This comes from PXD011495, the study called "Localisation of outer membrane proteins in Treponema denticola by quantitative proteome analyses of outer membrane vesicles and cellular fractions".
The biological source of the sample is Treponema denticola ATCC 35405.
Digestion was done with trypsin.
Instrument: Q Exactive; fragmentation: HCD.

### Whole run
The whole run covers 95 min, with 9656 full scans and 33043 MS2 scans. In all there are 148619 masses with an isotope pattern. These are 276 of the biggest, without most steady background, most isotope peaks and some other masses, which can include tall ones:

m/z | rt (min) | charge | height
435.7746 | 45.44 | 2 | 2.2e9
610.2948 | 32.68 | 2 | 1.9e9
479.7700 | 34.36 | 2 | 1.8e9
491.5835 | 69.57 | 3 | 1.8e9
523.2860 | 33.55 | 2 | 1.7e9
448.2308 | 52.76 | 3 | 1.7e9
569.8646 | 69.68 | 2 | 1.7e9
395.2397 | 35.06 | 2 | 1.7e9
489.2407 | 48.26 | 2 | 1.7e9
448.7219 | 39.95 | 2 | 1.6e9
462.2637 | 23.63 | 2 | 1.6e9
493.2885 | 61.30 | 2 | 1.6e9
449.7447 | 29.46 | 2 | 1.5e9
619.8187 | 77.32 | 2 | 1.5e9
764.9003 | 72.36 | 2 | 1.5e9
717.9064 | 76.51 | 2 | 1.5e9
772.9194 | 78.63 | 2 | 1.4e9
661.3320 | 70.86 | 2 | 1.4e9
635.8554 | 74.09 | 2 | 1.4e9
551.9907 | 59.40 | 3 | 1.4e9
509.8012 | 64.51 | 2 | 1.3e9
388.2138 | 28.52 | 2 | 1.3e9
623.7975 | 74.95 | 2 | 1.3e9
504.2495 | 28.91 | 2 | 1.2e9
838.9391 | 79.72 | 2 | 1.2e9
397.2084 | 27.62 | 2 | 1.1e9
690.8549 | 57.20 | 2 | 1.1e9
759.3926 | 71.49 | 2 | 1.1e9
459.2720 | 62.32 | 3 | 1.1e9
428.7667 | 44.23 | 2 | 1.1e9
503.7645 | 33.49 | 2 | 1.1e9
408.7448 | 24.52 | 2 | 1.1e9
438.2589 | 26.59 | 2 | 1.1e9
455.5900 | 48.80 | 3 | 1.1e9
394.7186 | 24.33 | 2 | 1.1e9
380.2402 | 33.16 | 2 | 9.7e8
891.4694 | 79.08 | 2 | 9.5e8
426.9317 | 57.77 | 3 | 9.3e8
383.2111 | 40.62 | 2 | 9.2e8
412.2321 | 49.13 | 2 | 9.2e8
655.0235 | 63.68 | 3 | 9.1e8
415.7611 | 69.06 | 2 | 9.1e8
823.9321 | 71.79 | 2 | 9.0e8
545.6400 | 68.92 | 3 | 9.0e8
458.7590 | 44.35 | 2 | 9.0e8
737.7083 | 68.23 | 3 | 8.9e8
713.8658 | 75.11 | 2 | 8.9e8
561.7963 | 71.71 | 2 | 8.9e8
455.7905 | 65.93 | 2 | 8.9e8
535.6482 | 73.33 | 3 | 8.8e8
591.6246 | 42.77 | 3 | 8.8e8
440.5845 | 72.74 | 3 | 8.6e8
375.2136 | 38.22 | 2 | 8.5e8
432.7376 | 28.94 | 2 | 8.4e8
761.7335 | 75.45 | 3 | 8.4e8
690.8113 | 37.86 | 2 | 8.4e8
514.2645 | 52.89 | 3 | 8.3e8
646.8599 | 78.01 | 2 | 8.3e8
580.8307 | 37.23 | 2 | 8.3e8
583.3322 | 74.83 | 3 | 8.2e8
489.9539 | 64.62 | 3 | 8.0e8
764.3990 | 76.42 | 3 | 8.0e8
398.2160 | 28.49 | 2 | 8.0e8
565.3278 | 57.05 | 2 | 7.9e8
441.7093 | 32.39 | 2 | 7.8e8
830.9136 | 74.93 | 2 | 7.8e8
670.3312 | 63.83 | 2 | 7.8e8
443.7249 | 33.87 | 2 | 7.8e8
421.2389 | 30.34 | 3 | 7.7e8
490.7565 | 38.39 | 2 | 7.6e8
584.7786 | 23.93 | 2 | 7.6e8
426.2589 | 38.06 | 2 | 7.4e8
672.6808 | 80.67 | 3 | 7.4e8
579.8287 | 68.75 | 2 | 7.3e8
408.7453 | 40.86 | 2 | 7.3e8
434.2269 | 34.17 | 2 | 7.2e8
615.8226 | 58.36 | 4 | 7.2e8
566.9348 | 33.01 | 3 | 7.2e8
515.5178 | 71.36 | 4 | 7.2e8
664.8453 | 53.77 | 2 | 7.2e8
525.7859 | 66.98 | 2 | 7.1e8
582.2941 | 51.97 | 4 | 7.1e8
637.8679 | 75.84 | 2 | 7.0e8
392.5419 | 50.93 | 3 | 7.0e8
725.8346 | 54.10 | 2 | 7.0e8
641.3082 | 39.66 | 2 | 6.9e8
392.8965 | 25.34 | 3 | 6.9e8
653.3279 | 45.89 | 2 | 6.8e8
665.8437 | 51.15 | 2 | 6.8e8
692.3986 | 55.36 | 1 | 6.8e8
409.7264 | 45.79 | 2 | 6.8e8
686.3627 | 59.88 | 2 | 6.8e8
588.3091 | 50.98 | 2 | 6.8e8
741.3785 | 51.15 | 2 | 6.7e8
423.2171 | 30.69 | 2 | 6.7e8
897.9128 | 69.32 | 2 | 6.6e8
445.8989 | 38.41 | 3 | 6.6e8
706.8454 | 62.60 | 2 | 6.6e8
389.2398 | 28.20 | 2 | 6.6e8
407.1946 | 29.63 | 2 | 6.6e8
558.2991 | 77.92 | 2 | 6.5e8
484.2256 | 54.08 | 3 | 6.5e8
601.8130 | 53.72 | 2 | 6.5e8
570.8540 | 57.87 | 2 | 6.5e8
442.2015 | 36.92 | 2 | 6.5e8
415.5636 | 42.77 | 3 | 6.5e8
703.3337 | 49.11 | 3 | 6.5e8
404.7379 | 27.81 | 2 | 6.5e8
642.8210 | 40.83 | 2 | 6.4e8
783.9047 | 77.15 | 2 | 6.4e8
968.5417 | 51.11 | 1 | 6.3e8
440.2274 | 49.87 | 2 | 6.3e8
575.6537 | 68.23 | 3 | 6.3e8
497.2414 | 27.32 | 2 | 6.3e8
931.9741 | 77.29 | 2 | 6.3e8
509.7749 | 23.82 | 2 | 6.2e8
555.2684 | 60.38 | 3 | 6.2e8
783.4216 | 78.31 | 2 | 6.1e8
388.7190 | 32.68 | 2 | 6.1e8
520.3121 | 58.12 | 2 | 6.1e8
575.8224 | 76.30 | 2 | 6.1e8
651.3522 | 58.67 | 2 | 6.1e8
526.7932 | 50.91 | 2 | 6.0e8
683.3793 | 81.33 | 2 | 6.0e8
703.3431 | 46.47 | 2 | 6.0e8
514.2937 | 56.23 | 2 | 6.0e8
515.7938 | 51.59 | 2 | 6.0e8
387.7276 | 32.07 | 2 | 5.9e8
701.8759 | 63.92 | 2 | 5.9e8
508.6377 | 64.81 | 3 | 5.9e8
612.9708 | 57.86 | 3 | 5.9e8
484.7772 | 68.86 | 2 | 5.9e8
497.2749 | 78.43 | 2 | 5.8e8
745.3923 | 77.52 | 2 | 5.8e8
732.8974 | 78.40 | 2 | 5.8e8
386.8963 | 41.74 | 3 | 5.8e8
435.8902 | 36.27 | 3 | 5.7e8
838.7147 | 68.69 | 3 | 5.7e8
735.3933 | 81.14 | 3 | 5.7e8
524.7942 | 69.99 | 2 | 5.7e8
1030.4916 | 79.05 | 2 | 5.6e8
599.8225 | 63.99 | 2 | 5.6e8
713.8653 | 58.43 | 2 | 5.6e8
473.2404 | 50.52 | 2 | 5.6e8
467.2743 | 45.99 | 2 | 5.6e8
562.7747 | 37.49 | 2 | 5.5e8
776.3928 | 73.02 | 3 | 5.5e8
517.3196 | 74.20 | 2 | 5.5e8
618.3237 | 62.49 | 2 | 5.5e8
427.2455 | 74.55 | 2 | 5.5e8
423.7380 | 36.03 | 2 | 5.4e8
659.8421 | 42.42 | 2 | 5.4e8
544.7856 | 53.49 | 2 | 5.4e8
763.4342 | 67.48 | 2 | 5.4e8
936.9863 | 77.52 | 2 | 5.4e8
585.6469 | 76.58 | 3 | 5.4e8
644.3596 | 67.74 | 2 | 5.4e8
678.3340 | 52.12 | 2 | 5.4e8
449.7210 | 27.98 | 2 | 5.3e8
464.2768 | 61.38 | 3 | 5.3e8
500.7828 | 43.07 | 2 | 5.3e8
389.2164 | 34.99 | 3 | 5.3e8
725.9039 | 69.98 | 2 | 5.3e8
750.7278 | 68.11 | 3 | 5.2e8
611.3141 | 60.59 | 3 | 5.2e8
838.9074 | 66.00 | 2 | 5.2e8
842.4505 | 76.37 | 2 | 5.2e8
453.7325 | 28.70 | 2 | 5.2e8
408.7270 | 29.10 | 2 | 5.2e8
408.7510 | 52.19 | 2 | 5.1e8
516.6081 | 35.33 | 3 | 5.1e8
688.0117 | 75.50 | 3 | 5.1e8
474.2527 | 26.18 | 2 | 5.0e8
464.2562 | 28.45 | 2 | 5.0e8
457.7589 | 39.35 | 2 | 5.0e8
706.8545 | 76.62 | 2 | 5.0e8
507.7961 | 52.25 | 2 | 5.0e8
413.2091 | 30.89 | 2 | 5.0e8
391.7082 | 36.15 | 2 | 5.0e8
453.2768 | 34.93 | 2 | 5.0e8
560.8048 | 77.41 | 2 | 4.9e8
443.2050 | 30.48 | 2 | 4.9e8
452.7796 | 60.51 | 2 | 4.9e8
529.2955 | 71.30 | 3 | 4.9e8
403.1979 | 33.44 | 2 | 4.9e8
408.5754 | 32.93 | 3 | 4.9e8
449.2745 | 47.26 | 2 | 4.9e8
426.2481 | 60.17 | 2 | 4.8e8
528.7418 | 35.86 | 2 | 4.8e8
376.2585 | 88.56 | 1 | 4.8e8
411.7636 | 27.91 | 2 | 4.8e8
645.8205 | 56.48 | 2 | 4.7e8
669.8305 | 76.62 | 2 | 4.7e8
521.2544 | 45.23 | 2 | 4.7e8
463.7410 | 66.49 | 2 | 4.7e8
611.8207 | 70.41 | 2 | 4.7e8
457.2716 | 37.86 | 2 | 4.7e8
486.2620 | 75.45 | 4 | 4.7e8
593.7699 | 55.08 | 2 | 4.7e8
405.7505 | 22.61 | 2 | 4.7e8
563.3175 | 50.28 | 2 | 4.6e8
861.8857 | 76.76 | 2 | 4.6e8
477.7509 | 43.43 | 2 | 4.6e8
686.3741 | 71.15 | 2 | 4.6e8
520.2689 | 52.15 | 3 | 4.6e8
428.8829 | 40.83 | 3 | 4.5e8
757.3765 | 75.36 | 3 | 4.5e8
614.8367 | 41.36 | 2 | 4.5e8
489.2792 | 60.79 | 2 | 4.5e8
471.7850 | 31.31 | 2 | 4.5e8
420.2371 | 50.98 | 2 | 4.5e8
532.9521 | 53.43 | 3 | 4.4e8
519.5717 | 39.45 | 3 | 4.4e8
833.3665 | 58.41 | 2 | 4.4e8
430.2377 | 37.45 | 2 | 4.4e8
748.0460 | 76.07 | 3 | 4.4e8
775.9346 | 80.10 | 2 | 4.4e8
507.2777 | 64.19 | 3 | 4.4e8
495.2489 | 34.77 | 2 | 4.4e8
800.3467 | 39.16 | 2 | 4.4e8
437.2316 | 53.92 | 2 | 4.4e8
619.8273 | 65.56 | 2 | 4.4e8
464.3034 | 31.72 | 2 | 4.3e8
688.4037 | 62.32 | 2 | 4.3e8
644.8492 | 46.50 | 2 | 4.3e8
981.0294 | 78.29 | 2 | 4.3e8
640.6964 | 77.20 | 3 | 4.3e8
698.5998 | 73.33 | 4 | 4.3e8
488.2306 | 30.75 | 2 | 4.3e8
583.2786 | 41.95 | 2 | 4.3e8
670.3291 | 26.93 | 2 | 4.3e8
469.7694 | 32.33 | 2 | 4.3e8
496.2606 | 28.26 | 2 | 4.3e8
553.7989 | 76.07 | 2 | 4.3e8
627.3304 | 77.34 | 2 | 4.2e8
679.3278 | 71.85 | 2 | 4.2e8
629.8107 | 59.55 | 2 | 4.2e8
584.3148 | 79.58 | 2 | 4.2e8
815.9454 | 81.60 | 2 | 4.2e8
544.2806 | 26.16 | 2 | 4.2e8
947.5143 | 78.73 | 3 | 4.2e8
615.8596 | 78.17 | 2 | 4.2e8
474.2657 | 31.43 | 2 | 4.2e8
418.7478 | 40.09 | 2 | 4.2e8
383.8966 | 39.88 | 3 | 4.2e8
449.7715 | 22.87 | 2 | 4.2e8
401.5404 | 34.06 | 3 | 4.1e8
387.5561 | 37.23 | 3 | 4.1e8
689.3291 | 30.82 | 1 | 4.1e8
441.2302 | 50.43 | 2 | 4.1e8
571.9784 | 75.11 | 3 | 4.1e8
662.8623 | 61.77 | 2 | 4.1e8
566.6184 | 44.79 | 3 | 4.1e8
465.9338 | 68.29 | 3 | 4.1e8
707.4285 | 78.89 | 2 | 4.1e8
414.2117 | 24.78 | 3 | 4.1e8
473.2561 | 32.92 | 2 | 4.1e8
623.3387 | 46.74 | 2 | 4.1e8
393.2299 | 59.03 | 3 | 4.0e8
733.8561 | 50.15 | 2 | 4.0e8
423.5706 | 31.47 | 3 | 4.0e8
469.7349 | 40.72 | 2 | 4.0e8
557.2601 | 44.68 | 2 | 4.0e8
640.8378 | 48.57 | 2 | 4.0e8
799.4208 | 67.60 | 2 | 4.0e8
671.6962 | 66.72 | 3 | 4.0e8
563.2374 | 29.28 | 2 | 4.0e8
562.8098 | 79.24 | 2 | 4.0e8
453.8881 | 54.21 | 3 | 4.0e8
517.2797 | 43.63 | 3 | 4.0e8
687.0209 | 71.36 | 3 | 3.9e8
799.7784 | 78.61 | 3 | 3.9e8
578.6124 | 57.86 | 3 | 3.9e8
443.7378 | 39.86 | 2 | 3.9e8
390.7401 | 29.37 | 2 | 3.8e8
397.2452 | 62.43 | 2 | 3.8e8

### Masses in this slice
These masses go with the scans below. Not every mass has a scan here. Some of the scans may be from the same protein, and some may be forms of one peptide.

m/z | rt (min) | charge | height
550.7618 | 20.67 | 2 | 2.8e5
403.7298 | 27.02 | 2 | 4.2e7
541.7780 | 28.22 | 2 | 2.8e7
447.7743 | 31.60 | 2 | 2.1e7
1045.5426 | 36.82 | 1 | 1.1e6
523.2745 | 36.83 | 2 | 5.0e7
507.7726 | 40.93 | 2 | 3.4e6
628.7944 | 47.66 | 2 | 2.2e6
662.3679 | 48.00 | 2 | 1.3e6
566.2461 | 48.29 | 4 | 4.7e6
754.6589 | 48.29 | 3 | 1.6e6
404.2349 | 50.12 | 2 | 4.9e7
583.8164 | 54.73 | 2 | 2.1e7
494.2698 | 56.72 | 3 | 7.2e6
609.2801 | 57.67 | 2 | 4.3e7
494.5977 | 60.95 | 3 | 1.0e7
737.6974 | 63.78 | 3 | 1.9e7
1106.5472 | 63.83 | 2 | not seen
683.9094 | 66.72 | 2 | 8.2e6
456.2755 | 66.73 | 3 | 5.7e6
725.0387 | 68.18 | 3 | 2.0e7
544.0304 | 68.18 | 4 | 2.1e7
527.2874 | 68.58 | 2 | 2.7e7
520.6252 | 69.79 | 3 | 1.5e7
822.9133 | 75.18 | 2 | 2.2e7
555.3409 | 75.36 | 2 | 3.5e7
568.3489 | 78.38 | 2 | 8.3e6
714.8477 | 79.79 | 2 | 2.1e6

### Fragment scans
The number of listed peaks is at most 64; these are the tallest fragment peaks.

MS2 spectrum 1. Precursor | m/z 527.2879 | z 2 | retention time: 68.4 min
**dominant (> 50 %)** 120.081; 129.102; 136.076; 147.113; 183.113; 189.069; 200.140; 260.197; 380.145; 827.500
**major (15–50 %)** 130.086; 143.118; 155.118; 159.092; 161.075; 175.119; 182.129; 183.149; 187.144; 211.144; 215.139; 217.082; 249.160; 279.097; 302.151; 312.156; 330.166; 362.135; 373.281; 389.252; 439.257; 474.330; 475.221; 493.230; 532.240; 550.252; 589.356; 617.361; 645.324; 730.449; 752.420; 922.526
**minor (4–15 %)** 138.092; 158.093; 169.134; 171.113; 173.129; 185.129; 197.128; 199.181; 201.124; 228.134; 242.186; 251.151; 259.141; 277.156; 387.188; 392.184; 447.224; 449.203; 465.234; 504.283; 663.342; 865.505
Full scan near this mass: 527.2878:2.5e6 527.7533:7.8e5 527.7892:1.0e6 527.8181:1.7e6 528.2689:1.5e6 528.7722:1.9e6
Marked peaks: 147.113: y1 +K; 260.197: y2 +I; 373.281: y3 +I; 474.330: y4 +T; 589.356: y5 +D; 752.420: y6 +Y; 865.505: y7 +L; 922.526: y8 +G; 189.069: b2 +MG; 302.151: b3 +L; 129.102: y1-H2O; 130.086: y1-NH3; 242.186: y2-H2O; 161.075: a2; 312.156: int(DTI-H2O); 330.166: int(DTI); 362.135: int(YDT-H2O); 380.145: int(YDT); 392.184: int(LYD); 449.203: int(GLYD); 493.230: int(LYDT); 136.076: imm(Y)
Peptide: MGLYDTIIK
Confidence in the match: 99%
Lower-ranked matches: none

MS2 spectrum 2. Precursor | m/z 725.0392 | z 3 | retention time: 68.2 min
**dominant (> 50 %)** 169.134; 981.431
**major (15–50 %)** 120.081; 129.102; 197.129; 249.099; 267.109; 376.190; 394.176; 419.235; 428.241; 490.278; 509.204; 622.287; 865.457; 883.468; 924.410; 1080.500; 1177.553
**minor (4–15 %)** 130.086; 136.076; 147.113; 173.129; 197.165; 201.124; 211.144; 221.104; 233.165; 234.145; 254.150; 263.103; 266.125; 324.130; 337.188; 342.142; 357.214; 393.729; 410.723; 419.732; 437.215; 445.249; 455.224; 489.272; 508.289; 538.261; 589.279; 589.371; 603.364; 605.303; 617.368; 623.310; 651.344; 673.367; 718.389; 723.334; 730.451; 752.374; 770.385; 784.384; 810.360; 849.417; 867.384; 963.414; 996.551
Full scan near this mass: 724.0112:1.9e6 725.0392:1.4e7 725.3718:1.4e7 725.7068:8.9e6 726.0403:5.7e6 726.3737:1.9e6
Marked peaks: 147.113: y1 +K; 234.145: y2 +S; 394.176: y3 +C(cam); 509.204: y4 +D; 622.287: y5 +I; 723.334: y6 +T; 810.360: y7 +S; 867.384: y8 +G; 924.410: y9 +G; 981.431: y10 +G; 1080.500: y11 +V; 1177.553: y12 +P; 589.279: y12++; 267.109: b2 +EH; 508.289: b4 +KL; 623.310: b5 +D; 770.385: b6 +F; 883.468: b7 +I; 996.551: b8 +L; 129.102: y1-H2O; 130.086: y1-NH3; 963.414: y10-H2O; 249.099: b2-H2O; 490.278: b4-H2O; 605.303: b5-H2O; 752.374: b6-H2O; 865.457: b7-H2O; 673.367: b13-H2O++; 169.134: int(PV-CO); 197.129: int(PV); 211.144: int(LP); 254.150: int(PVG); 263.103: int(DF); 357.214: int(KLD); 376.190: int(LDF); 455.224: int(PVGGGS); 489.272: int(LDFI); 120.081: imm(F)
Peptide: EHKLDFILPVGGGSTIDC(cam)SK
Confidence in the match: 99%
Lower-ranked matches: none

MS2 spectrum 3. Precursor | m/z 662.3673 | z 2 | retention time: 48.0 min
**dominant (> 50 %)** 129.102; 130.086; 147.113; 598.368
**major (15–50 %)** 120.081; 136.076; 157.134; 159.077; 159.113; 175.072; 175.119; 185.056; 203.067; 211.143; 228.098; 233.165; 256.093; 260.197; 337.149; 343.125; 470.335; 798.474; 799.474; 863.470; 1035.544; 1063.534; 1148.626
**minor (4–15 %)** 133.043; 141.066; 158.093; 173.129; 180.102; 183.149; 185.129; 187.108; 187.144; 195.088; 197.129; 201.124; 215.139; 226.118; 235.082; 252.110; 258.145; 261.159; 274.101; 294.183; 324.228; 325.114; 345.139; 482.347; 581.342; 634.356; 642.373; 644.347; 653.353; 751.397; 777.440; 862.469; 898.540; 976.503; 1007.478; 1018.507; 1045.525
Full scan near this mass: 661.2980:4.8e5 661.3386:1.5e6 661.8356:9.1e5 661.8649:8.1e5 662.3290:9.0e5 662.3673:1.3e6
Marked peaks: 147.113: y1 +K; 260.197: y2 +I; 482.347: b4; 642.373: b5 +C(cam); 862.469: b7 +YG; 976.503: b9 +GG; 1063.534: b10 +S; 129.102: y1-H2O; 130.086: y1-NH3; 1148.626: y11-H2O; 1045.525: b10-H2O; 1035.544: a10; 653.353: parent-NH3++; 258.145: int(GSI); 133.043: imm(C(cam)); 136.076: imm(Y); 863.470: b7 M+1
Peptide: RVLLC(cam)YGGGSIK at M+1
Confidence in the match: 99%
Lower-ranked matches: none

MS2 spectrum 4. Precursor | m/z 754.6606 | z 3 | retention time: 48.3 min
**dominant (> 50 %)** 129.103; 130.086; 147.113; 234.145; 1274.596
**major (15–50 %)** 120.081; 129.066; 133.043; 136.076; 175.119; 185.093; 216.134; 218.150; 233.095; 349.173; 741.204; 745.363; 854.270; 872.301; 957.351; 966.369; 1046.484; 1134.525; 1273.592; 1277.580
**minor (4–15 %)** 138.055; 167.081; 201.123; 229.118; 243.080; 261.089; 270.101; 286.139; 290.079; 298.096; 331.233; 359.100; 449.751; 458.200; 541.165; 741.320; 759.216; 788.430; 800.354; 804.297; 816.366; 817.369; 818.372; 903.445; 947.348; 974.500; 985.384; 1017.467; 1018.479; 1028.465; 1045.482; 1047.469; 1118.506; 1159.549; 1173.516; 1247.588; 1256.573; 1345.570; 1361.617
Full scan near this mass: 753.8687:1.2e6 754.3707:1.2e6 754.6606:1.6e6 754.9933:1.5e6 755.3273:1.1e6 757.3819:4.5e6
Marked peaks: 147.113: y1 +K; 218.150: y2 +A; 331.233: y3 +L; 788.430: y7; 903.445: y8 +D; 974.500: y9 +A; 1134.525: y10 +C(cam); 1277.580: y11 +E(me); 290.079: b2 +EC(cam); 759.216: b6; 872.301: b7 +L; 985.384: b8 +L; 966.369: b16++; 129.103: y1-H2O; 130.086: y1-NH3; 201.123: y2-NH3; 741.204: b6-H2O; 957.351: b16-H2O++; 286.139: int(GDL); 458.200: int(ADDR); 133.043: imm(C(cam))
Peptide: EC(cam)C(cam)HGDLLE(me)C(cam)ADDRADLAK
Confidence in the match: 90%
Lower-ranked matches: none

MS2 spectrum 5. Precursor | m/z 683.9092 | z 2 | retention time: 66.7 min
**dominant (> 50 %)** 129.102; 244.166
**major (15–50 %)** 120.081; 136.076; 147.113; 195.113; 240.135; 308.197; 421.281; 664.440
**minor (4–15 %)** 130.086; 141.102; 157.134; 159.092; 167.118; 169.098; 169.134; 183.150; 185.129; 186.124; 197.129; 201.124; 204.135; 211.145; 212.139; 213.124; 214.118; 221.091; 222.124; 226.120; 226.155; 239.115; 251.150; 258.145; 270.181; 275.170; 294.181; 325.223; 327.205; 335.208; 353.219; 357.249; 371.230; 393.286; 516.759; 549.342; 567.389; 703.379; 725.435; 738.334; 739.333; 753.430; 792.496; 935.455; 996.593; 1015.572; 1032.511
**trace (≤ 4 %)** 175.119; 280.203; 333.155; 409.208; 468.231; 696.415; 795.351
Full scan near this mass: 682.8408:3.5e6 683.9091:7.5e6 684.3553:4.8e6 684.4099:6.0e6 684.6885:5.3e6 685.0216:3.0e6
Marked peaks: 147.113: y1 +K; 244.166: y2 +P; 357.249: y3 +L; 567.389: y5 +PL; 664.440: y6 +P; 792.496: y8 +GA; 996.593: y10 +GF; 258.145: b2 +EK; 371.230: b3 +L; 703.379: b7; 129.102: y1-H2O; 130.086: y1-NH3; 226.155: y2-H2O; 240.135: b2-H2O; 353.219: b3-H2O; 226.120: int(GAP); 308.197: int(PPL); 333.155: int(GFGA); 421.281: int(PPLL); 120.081: imm(F)
Peptide: EKLGFGAPPLLPK
Confidence in the match: 99%
Lower-ranked matches: none

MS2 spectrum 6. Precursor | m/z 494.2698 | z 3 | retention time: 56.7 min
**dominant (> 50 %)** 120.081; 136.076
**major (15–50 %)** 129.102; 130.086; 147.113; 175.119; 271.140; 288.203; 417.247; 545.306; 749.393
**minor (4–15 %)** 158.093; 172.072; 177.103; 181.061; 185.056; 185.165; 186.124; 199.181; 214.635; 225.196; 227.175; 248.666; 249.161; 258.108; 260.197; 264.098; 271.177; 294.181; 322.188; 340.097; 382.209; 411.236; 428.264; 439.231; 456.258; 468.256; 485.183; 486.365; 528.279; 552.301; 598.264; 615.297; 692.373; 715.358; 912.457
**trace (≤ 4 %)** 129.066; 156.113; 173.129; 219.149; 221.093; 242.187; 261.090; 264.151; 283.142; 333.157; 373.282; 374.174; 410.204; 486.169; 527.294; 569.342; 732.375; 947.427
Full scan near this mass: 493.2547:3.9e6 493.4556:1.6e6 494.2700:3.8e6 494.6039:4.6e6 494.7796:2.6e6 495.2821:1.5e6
Marked peaks: 175.119: y1 +R; 288.203: y2 +L; 417.247: y3 +E; 545.306: y4 +Q; 692.373: y5 +F; 749.393: y6 +G; 912.457: y7 +Y; 186.124: b2 +GK; 456.258: b5 +NGV; 569.342: b6 +I; 158.093: y1-NH3; 271.177: y2-NH3; 527.294: y4-H2O; 528.279: y4-NH3; 264.151: y4-H2O++; 732.375: y6-NH3; 283.142: b3-NH3; 439.231: b5-NH3; 428.264: a5; 172.072: int(NG); 221.093: int(YG); 258.108: int(QE); 271.140: int(NGV); 333.157: int(GFQ); 120.081: imm(F); 136.076: imm(Y)
Peptide: GKNGVIYGFQELR
Confidence in the match: 98%
Lower-ranked matches: none

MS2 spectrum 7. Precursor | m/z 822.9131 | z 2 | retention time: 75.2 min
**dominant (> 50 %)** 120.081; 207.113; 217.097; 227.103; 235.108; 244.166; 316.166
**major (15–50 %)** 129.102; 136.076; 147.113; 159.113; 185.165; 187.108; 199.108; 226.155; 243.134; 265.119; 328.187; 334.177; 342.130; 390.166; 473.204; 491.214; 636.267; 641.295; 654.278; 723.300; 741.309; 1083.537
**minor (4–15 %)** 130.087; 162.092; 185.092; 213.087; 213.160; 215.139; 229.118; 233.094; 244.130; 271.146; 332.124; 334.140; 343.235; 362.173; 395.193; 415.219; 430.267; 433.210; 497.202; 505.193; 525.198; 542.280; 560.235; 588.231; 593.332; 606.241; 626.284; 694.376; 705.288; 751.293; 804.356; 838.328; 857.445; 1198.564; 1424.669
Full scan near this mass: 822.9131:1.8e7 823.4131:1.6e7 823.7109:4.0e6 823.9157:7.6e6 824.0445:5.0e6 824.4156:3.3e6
Marked peaks: 147.113: y1 +K; 244.166: y2 +P; 343.235: y3 +V; 430.267: y4 +S; 593.332: y5 +Y; 694.376: y6 +T; 857.445: y7 +Y; 1083.537: y9 +PE; 1198.564: y10 +D; 235.108: b2 +FS; 334.177: b3 +V; 129.102: y1-H2O; 130.087: y1-NH3; 226.155: y2-H2O; 217.097: b2-H2O; 316.166: b3-H2O; 207.113: a2; 159.113: int(SV-CO); 185.092: int(DP-CO); 185.165: int(VL-CO); 187.108: int(SV); 199.108: int(PE-CO); 213.087: int(DP); 213.160: int(VL); 227.103: int(PE); 229.118: int(LD); 265.119: int(YT); 328.187: int(VLD); 342.130: int(DPE); 390.166: int(PEY); 415.219: int(SVLD); 491.214: int(PEYT); 505.193: int(DPEY); 654.278: int(PEYTY); 741.309: int(PEYTYS); 120.081: imm(F); 136.076: imm(Y)
Peptide: FSVLDPEYTYSVPK
Confidence in the match: 99%
Lower-ranked matches: none

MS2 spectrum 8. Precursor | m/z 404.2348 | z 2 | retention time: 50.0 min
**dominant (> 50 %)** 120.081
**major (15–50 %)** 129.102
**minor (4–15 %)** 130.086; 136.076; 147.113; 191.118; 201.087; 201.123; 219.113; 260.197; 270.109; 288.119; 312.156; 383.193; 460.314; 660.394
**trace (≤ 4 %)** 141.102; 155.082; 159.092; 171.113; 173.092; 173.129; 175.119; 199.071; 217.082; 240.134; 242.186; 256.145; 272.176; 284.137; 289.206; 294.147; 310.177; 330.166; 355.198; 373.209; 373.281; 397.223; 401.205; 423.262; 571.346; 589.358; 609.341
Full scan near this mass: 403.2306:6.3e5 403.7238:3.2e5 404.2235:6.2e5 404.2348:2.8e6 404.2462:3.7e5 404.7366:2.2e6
Marked peaks: 147.113: y1 +K; 260.197: y2 +L; 373.281: y3 +I; 460.314: y4 +S; 589.358: y5 +E; 660.394: y6 +A; 219.113: b2 +FA; 129.102: y1-H2O; 130.086: y1-NH3; 242.186: y2-H2O; 571.346: y5-H2O; 191.118: a2; 173.092: int(AE-CO); 173.129: int(SI-CO); 199.071: int(ES-H2O); 201.087: int(AE); 201.123: int(SI); 217.082: int(ES); 270.109: int(AES-H2O); 288.119: int(AES); 312.156: int(ESI-H2O); 330.166: int(ESI); 401.205: int(AESI); 120.081: imm(F)
Peptide: FAESILK
Confidence in the match: 99%
Lower-ranked matches: none

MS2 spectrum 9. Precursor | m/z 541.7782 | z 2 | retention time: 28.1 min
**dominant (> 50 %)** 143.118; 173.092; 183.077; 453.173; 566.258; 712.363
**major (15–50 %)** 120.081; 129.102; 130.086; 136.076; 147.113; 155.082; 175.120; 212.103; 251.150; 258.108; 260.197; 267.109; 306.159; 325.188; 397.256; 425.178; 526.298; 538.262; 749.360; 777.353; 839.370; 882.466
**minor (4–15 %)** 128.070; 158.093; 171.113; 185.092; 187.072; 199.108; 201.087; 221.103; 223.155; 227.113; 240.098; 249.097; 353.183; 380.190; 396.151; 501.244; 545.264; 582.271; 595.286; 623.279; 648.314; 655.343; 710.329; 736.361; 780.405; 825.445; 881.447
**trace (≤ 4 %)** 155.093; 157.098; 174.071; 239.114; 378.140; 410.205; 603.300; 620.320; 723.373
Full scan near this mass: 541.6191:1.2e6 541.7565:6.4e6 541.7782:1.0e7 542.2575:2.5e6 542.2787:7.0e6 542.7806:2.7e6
Marked peaks: 147.113: y1 +K; 260.197: y2 +L; 397.256: y3 +H; 526.298: y4 +E; 655.343: y5 +E; 712.363: y6 +G; 825.445: y7 +I; 882.466: y8 +G; 201.087: b2 +EA; 258.108: b3 +G; 129.102: y1-H2O; 130.086: y1-NH3; 183.077: b2-H2O; 240.098: b3-H2O; 353.183: b4-H2O; 410.205: b5-H2O; 173.092: a2; 378.140: int(EEH-H2O); 380.190: int(EHL); 396.151: int(EEH); 453.173: int(GEEH)
Peptide: EAGIGEEHLK
Confidence in the match: 99%
Lower-ranked matches: none
Further peaks fit a co-eluting peptide: SREQFEMR (2+), giving 175.120: y1; 306.159: y2; 501.244: b4; 582.271: y4; 648.314: b5; 710.329: y5; 777.353: b6; 839.370: y6

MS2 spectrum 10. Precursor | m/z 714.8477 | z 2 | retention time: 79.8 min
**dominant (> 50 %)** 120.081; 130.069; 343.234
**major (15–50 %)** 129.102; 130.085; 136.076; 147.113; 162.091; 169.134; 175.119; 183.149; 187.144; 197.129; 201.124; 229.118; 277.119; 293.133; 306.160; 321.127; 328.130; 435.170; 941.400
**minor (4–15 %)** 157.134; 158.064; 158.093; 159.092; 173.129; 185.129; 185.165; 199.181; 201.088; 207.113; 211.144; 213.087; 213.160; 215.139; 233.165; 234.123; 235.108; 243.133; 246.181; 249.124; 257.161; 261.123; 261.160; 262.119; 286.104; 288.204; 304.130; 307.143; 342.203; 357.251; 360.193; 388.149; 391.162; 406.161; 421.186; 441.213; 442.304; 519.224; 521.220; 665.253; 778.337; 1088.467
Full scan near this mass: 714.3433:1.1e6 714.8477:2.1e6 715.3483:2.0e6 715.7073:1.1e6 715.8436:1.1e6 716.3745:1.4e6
Marked peaks: 147.113: y1 +K; 246.181: y2 +V; 343.234: y3 +P; 442.304: y4 +V; 158.064: b1 +(+26)-M; 321.127: b2 +Y; 435.170: b3 +N; 129.102: y1-H2O; 130.085: y1-NH3; 130.069: a1; 293.133: a2; 169.134: int(VP-CO); 197.129: int(VP); 201.124: int(EV-CO); 229.118: int(EV); 234.123: int(NF-CO); 249.124: int(FE-CO); 262.119: int(NF); 277.119: int(FE); 388.149: int(EFE-H2O); 391.162: int(NFE); 406.161: int(EFE); 120.081: imm(F); 136.076: imm(Y)
Peptide: (+26)-MYNFEFEVPVK
Confidence in the match: 90%
Lower-ranked matches: none

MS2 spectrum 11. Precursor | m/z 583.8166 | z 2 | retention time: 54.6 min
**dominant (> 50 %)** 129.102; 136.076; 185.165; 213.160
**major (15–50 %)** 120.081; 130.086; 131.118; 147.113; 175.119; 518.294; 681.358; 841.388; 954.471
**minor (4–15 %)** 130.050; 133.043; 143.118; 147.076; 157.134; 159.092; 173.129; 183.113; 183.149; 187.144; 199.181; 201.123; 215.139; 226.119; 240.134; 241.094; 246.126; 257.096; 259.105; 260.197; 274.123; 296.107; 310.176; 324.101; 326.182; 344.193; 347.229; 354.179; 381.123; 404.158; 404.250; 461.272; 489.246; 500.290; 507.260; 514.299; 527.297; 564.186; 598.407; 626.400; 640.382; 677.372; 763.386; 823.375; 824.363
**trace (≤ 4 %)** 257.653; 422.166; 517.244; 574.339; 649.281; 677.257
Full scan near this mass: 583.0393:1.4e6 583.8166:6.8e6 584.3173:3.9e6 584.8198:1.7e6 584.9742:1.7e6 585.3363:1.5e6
Marked peaks: 147.113: y1 +K; 260.197: y2 +I; 347.229: y3 +S; 404.250: y4 +G; 461.272: y5 +G; 518.294: y6 +G; 681.358: y7 +Y; 841.388: y8 +C(cam); 954.471: y9 +L; 213.160: b2 +VL; 763.386: b7; 129.102: y1-H2O; 130.086: y1-NH3; 823.375: y8-H2O; 824.363: y8-NH3; 185.165: a2; 173.129: int(SI-CO); 183.113: int(SI-H2O); 201.123: int(SI); 246.126: int(LC(cam)-CO); 259.105: int(GGGS); 274.123: int(LC(cam)); 296.107: int(C(cam)Y-CO); 324.101: int(C(cam)Y); 381.123: int(C(cam)YG); 133.043: imm(C(cam)); 136.076: imm(Y)
Peptide: VLLC(cam)YGGGSIK
Confidence in the match: 99%
Lower-ranked matches: none

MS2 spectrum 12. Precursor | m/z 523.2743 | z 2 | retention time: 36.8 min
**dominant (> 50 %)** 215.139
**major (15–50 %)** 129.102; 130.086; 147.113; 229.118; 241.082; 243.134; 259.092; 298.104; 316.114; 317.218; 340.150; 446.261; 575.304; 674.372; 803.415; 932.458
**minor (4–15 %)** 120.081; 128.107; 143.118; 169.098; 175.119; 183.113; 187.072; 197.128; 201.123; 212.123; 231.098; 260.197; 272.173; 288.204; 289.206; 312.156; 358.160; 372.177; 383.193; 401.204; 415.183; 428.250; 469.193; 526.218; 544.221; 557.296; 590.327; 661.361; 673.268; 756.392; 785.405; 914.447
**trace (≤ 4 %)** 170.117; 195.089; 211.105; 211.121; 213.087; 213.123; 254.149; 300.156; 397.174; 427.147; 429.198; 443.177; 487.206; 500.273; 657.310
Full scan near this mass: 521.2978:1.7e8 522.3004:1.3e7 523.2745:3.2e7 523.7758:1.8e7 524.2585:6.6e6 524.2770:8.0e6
Marked peaks: 147.113: y1 +K; 260.197: y2 +I; 317.218: y3 +G; 446.261: y4 +E; 575.304: y5 +E; 674.372: y6 +V; 803.415: y7 +E; 932.458: y8 +E; 243.134: b2 +IE; 372.177: b3 +E; 129.102: y1-H2O; 130.086: y1-NH3; 428.250: y4-H2O; 557.296: y5-H2O; 785.405: y7-H2O; 914.447: y8-H2O; 215.139: a2; 187.072: int(EG); 201.123: int(EV-CO); 229.118: int(EV); 231.098: int(EE-CO); 241.082: int(EE-H2O); 259.092: int(EE); 298.104: int(EEG-H2O); 300.156: int(EGI); 316.114: int(EEG); 340.150: int(EEV-H2O); 358.160: int(EEV); 415.183: int(VEEG); 429.198: int(EEGI); 487.206: int(EEVE)
Peptide: IEEVEEGIK
Confidence in the match: 99%
Lower-ranked matches: none

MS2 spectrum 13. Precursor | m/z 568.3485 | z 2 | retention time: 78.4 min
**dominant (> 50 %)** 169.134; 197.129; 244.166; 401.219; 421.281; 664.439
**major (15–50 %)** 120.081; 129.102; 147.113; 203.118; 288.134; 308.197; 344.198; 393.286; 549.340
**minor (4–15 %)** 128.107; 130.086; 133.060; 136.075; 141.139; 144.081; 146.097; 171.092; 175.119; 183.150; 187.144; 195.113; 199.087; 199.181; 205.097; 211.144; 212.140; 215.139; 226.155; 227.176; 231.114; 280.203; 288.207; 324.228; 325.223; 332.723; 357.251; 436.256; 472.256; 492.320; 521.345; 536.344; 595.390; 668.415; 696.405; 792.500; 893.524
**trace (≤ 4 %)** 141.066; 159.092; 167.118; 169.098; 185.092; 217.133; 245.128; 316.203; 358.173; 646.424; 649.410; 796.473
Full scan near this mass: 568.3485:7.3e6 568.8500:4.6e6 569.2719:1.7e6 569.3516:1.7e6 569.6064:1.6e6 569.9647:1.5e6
Relative to scan 5, the neutral mass is about 231.12 Da lighter. The peaks in common include scan 5's y1, y2, y3, y6 and y8. Moved by the same mass: that scan's b7 to 472.256 (b5 here).
Marked peaks: 147.113: y1 +K; 244.166: y2 +P; 357.251: y3 +L; 664.439: y6 +PPL; 332.723: y6++; 792.500: y8 +GA; 197.129: b2 +(+26)-LG; 344.198: b3 +F; 401.219: b4 +G; 472.256: b5 +A; 129.102: y1-H2O; 130.086: y1-NH3; 226.155: y2-H2O; 169.134: a2; 316.203: a3; 167.118: int(PP-CO); 169.098: int(AP); 183.150: int(PL-CO); 195.113: int(PP); 199.181: int(LL-CO); 205.097: int(GF); 211.144: int(PL); 227.176: int(LL); 308.197: int(PPL); 324.228: int(PLL); 421.281: int(PPLL); 120.081: imm(F)
Peptide: (+26)-LGFGAPPLLPK
Confidence in the match: 90%
Lower-ranked matches: none

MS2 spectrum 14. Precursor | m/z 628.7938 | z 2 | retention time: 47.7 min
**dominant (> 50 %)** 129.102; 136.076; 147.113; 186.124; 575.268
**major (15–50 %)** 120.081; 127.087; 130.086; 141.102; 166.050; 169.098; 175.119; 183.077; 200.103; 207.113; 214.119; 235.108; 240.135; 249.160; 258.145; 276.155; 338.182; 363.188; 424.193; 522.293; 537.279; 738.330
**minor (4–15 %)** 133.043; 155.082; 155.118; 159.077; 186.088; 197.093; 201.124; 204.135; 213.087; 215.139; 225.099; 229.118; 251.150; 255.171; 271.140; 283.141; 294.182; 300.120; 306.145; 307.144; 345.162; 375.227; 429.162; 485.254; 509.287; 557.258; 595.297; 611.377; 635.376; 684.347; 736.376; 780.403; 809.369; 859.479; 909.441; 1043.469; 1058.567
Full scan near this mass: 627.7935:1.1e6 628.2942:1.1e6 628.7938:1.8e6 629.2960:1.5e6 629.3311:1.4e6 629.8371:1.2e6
Marked peaks: 147.113: y1 +K; 276.155: y2 +E; 363.188: y3 +S; 575.268: y5 +PD; 738.330: y6 +Y; 809.369: y7 +A; 1043.469: y9 +SF; 214.119: b2 +NV; 129.102: y1-H2O; 130.086: y1-NH3; 258.145: y2-H2O; 557.258: y5-H2O; 197.093: b2-NH3; 283.141: b3-H2O; 186.124: a2; 207.113: int(SF-CO); 213.087: int(PD); 235.108: int(SF); 300.120: int(PDS); 306.145: int(SFA); 429.162: int(PDSE); 120.081: imm(F); 136.076: imm(Y)
Peptide: NVSFAYPDSEK
Confidence in the match: 99%
Lower-ranked matches: none

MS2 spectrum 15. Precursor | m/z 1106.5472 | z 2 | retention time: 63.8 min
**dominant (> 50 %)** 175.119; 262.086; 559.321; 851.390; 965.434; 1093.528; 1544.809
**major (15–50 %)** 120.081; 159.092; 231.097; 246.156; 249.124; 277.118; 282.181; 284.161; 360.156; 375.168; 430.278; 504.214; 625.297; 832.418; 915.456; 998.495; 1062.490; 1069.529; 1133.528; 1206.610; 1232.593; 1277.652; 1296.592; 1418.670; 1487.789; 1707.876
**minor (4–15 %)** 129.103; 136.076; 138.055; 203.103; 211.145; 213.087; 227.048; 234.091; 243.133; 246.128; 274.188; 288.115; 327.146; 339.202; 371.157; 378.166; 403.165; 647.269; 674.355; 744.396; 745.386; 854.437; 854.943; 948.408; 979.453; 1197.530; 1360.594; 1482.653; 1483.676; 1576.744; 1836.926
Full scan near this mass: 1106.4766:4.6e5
Marked peaks: 175.119: y1 +R; 246.156: y2 +A; 625.297: y5 +SYE; 851.390: y7 +PE; 965.434: y8 +N; 1093.528: y9 +K; 1206.610: y10 +I; 1277.652: y11 +A; 1487.789: y13 +PL; 744.396: y13++; 1544.809: y14 +G; 1707.876: y15 +Y; 854.437: y15++; 1836.926: y16 +E; 262.086: b2 +TC(cam); 375.168: b3 +I; 504.214: b4 +E; 948.408: y8-NH3; 234.091: a2; 211.145: int(PL); 243.133: int(IE); 282.181: int(PLA); 339.202: int(GPLA); 403.165: int(C(cam)IE); 136.076: imm(Y); 854.943: y15++ M+1
Peptide: TC(cam)IEYGPLAIKNPESYEAR at M+1
Confidence in the match: 99%
Lower-ranked matches: none

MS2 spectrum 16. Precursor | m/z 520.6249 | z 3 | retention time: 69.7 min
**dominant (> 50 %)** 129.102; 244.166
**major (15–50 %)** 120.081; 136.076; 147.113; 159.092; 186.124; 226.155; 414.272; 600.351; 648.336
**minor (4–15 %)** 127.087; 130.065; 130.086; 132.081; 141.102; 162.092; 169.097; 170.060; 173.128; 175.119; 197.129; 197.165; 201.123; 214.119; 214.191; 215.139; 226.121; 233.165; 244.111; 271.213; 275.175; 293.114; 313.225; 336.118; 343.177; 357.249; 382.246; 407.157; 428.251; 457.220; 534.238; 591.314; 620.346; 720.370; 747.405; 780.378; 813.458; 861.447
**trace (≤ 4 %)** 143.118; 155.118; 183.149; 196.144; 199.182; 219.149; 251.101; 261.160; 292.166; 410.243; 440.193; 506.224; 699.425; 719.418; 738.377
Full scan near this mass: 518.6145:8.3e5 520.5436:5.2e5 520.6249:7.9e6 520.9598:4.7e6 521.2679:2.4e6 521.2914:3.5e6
Marked peaks: 147.113: y1 +K; 244.166: y2 +P; 357.249: y3 +L; 414.272: y4 +G; 600.351: y5 +W; 699.425: y6 +V; 813.458: y7 +N; 313.225: b3 +KIA; 428.251: b4 +D; 591.314: b5 +Y; 648.336: b6 +G; 747.405: b7 +V; 861.447: b8 +N; 129.102: y1-H2O; 130.086: y1-NH3; 226.155: y2-H2O; 292.166: y5-NH3++; 410.243: b4-H2O; 214.191: a2; 186.124: int(VN-CO); 214.119: int(VN); 244.111: int(WG); 336.118: int(DYG); 343.177: int(VWG); 407.157: int(ADYG); 457.220: int(NVWG); 136.076: imm(Y); 159.092: imm(W)
Peptide: KIADYGVNVWGLPK
Confidence in the match: 99%
Lower-ranked matches: none

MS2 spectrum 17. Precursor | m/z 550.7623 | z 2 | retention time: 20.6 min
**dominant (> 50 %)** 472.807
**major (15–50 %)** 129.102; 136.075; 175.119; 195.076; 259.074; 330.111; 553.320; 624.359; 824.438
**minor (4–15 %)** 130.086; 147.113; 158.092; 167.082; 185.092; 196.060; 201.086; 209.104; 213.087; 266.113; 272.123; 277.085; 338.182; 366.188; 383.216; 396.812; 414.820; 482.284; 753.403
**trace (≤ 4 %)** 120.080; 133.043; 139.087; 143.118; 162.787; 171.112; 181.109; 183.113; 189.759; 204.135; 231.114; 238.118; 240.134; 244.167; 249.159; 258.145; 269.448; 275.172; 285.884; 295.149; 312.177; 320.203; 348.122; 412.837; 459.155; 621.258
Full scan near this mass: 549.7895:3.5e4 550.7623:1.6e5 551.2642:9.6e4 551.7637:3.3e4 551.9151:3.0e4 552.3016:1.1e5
Marked peaks: 175.119: y1 +R; 312.177: y2 +H; 383.216: y3 +A; 482.284: y4 +V; 553.320: y5 +A; 624.359: y6 +A; 753.403: y7 +E; 824.438: y8 +A; 277.085: b2 +EM(ox); 348.122: b3 +A; 158.092: y1-NH3; 295.149: y2-NH3; 366.188: y3-NH3; 213.087: b2-CH4SO; 259.074: b2-H2O; 330.111: b3-H2O; 459.155: b4-H2O; 272.123: int(AEA)
Peptide: EM(ox)AEAAVAHR
Confidence in the match: 99%
Lower-ranked matches: none

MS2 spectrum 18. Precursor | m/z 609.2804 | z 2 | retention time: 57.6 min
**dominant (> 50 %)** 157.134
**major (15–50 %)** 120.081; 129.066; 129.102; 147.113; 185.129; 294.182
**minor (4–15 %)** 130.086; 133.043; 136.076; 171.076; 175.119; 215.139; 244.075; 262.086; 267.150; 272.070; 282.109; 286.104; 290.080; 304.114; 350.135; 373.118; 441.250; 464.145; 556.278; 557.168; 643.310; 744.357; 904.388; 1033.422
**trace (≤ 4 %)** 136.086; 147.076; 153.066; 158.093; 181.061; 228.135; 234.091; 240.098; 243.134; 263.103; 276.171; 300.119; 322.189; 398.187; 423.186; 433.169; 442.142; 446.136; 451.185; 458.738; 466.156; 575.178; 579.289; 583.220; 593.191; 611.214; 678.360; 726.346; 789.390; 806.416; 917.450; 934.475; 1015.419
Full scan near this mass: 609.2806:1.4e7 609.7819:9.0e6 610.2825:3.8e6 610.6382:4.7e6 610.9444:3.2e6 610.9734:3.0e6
Marked peaks: 147.113: y1 +K; 294.182: y2 +F; 441.250: y3 +F; 556.278: y4 +D; 643.310: y5 +S; 744.357: y6 +T; 904.388: y7 +C(cam); 1033.422: y8 +E; 185.129: b2 +AI; 129.102: y1-H2O; 130.086: y1-NH3; 276.171: y2-H2O; 726.346: y6-H2O; 1015.419: y8-H2O; 157.134: a2; 215.139: int(IE-CO); 234.091: int(C(cam)T-CO); 243.134: int(IE); 244.075: int(C(cam)T-H2O); 262.086: int(C(cam)T); 263.103: int(DF); 272.070: int(EC(cam)-H2O); 286.104: int(TSD-H2O); 290.080: int(EC(cam)); 304.114: int(TSD); 350.135: int(SDF); 451.185: int(TSDF); 464.145: int(C(cam)TSD); 120.081: imm(F); 133.043: imm(C(cam))
Peptide: AIEC(cam)TSDFFK
Confidence in the match: 99%
Lower-ranked matches: none
Further peaks fit a co-eluting peptide: ALVQQVEQFR (2+), giving 175.119: y1; 322.189: y2; 579.289: y4; 678.360: y5; 806.416: y6; 934.475: y7

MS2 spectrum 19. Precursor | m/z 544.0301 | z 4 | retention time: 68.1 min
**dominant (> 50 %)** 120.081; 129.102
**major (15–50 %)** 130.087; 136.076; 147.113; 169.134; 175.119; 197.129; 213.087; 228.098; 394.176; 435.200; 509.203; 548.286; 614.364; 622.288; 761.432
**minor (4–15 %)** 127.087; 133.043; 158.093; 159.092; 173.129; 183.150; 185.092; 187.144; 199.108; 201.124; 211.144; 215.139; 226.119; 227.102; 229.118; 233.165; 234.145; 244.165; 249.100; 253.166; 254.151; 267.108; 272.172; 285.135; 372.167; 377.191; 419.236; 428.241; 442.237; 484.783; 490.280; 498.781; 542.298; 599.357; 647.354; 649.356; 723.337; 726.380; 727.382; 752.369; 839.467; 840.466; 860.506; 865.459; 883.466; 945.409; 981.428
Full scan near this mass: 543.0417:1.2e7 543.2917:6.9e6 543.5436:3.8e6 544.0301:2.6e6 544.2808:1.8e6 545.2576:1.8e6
The same neutral mass as scan 2, at another charge and at about the same time. Recurring here: scan 2's b7, y1, y2, y3, y4, y5, y6 and y10.
Marked peaks: 147.113: y1 +K; 234.145: y2 +S; 394.176: y3 +C(cam); 509.203: y4 +D; 622.288: y5 +I; 723.337: y6 +T; 981.428: y10; 267.108: b2 +EH; 883.466: b7; 442.237: b7++; 498.781: b8++ +L; 129.102: y1-H2O; 130.087: y1-NH3; 249.100: b2-H2O; 377.191: b3-H2O; 490.280: b4-H2O; 752.369: b6-H2O; 865.459: b7-H2O; 254.151: int(PVG); 120.081: imm(F); 133.043: imm(C(cam))
Peptide: EHKLDFILPVGGGSTIDC(cam)SK
Confidence in the match: 99%
Lower-ranked matches: none
Further peaks fit a co-eluting peptide: LRPETEIKDLNPDVLMER (4+), giving 175.119: y1; 435.200: y3; 548.286: y4; 647.354: y5; 726.380: b6; 839.467: b7

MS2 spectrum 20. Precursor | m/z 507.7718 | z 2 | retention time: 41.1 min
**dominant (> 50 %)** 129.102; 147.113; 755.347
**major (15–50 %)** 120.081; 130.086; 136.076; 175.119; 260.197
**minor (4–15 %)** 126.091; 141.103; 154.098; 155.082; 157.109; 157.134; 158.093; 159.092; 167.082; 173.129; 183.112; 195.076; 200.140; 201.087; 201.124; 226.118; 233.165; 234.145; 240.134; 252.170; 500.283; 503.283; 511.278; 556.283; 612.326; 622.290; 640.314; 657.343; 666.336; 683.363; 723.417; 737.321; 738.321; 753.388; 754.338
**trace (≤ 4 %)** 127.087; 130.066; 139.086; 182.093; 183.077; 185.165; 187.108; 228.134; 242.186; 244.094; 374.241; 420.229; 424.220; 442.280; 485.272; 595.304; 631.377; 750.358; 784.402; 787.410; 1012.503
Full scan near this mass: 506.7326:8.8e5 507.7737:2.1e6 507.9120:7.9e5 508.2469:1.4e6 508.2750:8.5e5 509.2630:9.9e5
Marked peaks: 147.113: y1 +K; 260.197: y2 +L; 511.278: b4; 755.347: b6 +ED; 129.102: y1-H2O; 130.086: y1-NH3; 242.186: y2-H2O; 738.321: b6-NH3; 159.092: imm(W)
Peptide: RPAWEDLK
Confidence in the match: 99%
Lower-ranked matches: none

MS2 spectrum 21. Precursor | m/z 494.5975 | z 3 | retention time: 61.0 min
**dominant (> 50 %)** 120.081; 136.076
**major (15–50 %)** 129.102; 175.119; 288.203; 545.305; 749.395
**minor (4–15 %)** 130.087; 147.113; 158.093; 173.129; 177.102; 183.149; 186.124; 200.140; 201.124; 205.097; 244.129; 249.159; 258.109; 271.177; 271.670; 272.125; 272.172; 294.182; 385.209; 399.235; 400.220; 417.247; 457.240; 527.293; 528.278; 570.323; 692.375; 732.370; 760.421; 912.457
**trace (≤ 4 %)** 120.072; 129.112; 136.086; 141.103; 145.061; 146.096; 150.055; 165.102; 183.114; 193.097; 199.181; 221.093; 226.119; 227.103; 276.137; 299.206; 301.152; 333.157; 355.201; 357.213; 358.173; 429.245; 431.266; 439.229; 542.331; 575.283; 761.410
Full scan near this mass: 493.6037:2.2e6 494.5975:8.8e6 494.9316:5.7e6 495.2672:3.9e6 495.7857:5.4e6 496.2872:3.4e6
Against scan 6, this peptide measures about 0.98 Da heavier. Shared peaks include that scan's b2, y1, y2, y3, y4, y5, y6 and y7. Moved by the same mass: that scan's b5 to 457.240, b6 to 570.323.
Marked peaks: 175.119: y1 +R; 288.203: y2 +L; 417.247: y3 +E; 545.305: y4 +Q; 692.375: y5 +F; 749.395: y6 +G; 912.457: y7 +Y; 186.124: b2 +GK; 301.152: b3 +N(deam); 358.173: b4 +G; 457.240: b5 +V; 570.323: b6 +I; 158.093: y1-NH3; 271.177: y2-NH3; 399.235: y3-H2O; 400.220: y3-NH3; 527.293: y4-H2O; 528.278: y4-NH3; 732.370: y6-NH3; 439.229: b5-H2O; 429.245: a5; 542.331: a6; 177.102: int(GF-CO); 193.097: int(YG-CO); 205.097: int(GF); 221.093: int(YG); 244.129: int(KN(deam)); 258.109: int(QE); 272.125: int(N(deam)GV); 276.137: int(FQ); 333.157: int(GFQ); 385.209: int(N(deam)GVI); 120.081: imm(F); 136.076: imm(Y)
Peptide: GKN(deam)GVIYGFQELR
Confidence in the match: 98%
Lower-ranked matches: none

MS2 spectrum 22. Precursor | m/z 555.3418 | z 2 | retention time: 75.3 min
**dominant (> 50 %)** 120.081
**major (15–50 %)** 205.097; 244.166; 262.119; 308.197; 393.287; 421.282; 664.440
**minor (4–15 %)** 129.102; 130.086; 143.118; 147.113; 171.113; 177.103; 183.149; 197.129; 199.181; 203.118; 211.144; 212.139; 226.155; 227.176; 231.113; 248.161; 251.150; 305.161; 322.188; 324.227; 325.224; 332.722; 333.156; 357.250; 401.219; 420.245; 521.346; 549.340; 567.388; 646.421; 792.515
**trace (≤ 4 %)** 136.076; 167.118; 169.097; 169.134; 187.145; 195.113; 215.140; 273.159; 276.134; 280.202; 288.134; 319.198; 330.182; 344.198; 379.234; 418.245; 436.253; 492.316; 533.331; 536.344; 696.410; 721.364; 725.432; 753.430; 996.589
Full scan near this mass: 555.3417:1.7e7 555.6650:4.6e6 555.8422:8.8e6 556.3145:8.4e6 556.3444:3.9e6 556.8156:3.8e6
Compared with scan 13, this peptide measures about 26.01 Da lighter. Shared peaks include that scan's y1, y2, y3, y6 and y6++. Shifted by that mass: that scan's b2 to 171.113.
Marked peaks: 147.113: y1 +K; 244.166: y2 +P; 357.250: y3 +L; 567.388: y5 +PL; 664.440: y6 +P; 332.722: y6++; 996.589: y10; 171.113: b2 +LG; 753.430: b8; 129.102: y1-H2O; 130.086: y1-NH3; 226.155: y2-H2O; 143.118: a2; 725.432: a8; 262.119: int(GFG); 276.134: int(FGA); 308.197: int(PPL); 324.227: int(PLL); 333.156: int(GFGA); 379.234: int(APPL); 421.282: int(PPLL); 120.081: imm(F)
Peptide: LGFGAPPLLPK
Confidence in the match: 99%
Lower-ranked matches: none

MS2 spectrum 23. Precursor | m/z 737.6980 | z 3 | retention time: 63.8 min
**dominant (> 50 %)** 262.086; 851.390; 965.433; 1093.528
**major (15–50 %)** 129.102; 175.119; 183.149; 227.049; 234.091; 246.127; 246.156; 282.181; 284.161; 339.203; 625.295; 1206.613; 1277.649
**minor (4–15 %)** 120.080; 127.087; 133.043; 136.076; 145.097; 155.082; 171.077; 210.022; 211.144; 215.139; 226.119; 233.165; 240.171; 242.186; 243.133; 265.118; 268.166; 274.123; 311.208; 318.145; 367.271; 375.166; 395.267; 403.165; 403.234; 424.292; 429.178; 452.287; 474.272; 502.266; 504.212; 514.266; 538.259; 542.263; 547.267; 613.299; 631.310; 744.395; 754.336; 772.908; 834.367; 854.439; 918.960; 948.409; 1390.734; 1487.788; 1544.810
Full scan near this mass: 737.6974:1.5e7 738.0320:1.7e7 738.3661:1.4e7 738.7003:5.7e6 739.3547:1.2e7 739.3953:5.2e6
Marked peaks: 175.119: y1 +R; 246.156: y2 +A; 538.259: y4 +YE; 625.295: y5 +S; 754.336: y6 +E; 851.390: y7 +P; 965.433: y8 +N; 1093.528: y9 +K; 547.267: y9++; 1206.613: y10 +I; 1277.649: y11 +A; 1390.734: y12 +L; 1487.788: y13 +P; 744.395: y13++; 1544.810: y14 +G; 772.908: y14++; 854.439: y15++ +Y; 262.086: b2 +TC(cam); 375.166: b3 +I; 504.212: b4 +E; 834.367: y7-NH3; 948.409: y8-NH3; 234.091: a2; 127.087: int(GP-CO); 155.082: int(GP); 183.149: int(PL-CO); 211.144: int(PL); 215.139: int(IE-CO); 242.186: int(IK); 243.133: int(IE); 246.127: int(C(cam)I-CO); 268.166: int(GPL); 274.123: int(C(cam)I); 282.181: int(PLA); 318.145: int(YGP); 339.203: int(GPLA); 395.267: int(PLAI); 403.165: int(C(cam)IE); 133.043: imm(C(cam)); 136.076: imm(Y)
Peptide: TC(cam)IEYGPLAIKNPESYEAR
Confidence in the match: 99%
Lower-ranked matches: none

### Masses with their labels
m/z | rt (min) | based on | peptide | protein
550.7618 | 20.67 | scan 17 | EM(ox)AEAAVAHR | Alcohol dehydrogenase, iron-containing (Q73LF0)
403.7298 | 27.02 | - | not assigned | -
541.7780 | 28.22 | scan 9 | EAGIGEEHLK | Alcohol dehydrogenase, iron-containing (Q73LF0)
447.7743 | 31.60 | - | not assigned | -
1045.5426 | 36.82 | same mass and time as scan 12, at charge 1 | IEEVEEGIK | Alcohol dehydrogenase, iron-containing (Q73LF0)
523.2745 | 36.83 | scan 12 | IEEVEEGIK | Alcohol dehydrogenase, iron-containing (Q73LF0)
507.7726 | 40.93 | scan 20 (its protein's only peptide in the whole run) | RPAWEDLK | Type-4 uracil-DNA glycosylase (Q73JU4) (rests on one peptide)
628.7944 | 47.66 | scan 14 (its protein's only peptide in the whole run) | NVSFAYPDSEK | ABC transporter, ATP-binding protein, HlyB family (Q73NU0) (rests on one peptide)
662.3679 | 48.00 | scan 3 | RVLLC(cam)YGGGSIK at M+1 | Alcohol dehydrogenase, iron-containing (Q73LF0)
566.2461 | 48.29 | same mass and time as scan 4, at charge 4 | EC(cam)C(cam)HGDLLE(me)C(cam)ADDRADLAK | -
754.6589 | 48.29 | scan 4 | EC(cam)C(cam)HGDLLE(me)C(cam)ADDRADLAK | -
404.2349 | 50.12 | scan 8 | FAESILK | Alcohol dehydrogenase, iron-containing (Q73LF0)
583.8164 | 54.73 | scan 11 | VLLC(cam)YGGGSIK | Alcohol dehydrogenase, iron-containing (Q73LF0)
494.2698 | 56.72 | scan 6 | GKNGVIYGFQELR | Alcohol dehydrogenase, iron-containing (Q73LF0)
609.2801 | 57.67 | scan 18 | AIEC(cam)TSDFFK | Alcohol dehydrogenase, iron-containing (Q73LF0)
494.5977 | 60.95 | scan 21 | GKN(deam)GVIYGFQELR | Alcohol dehydrogenase, iron-containing (Q73LF0)
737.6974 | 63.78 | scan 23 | TC(cam)IEYGPLAIKNPESYEAR | Alcohol dehydrogenase, iron-containing (Q73LF0)
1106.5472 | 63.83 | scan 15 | TC(cam)IEYGPLAIKNPESYEAR at M+1 | Alcohol dehydrogenase, iron-containing (Q73LF0)
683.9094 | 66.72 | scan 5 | EKLGFGAPPLLPK | Alcohol dehydrogenase, iron-containing (Q73LF0)
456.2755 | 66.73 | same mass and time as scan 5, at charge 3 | EKLGFGAPPLLPK | Alcohol dehydrogenase, iron-containing (Q73LF0)
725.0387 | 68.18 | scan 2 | EHKLDFILPVGGGSTIDC(cam)SK | Alcohol dehydrogenase, iron-containing (Q73LF0)
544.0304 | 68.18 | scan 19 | EHKLDFILPVGGGSTIDC(cam)SK | Alcohol dehydrogenase, iron-containing (Q73LF0)
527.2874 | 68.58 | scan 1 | MGLYDTIIK | Alcohol dehydrogenase, iron-containing (Q73LF0)
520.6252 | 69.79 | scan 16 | KIADYGVNVWGLPK | Alcohol dehydrogenase, iron-containing (Q73LF0)
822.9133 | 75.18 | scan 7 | FSVLDPEYTYSVPK | Alcohol dehydrogenase, iron-containing (Q73LF0)
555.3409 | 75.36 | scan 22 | LGFGAPPLLPK | Alcohol dehydrogenase, iron-containing (Q73LF0)
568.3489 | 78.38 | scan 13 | (+26)-LGFGAPPLLPK | Alcohol dehydrogenase, iron-containing (Q73LF0)
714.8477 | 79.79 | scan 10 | (+26)-MYNFEFEVPVK | Alcohol dehydrogenase, iron-containing (Q73LF0)

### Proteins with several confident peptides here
- Scans 1, 2, 3, 5, 6, 7, 8, 9, 10, 11, 12, 13, 15, 16, 17, 18, 19, 21, 22 and 23: 16 peptides of Alcohol dehydrogenase, iron-containing (TDE_1915, Q73LF0). These scans cover residues 1-11, 32-43, 45-53, 74-82, 86-105, 159-185, 216-241, 304-317, 328-337 and 347-379 of its 391 residues.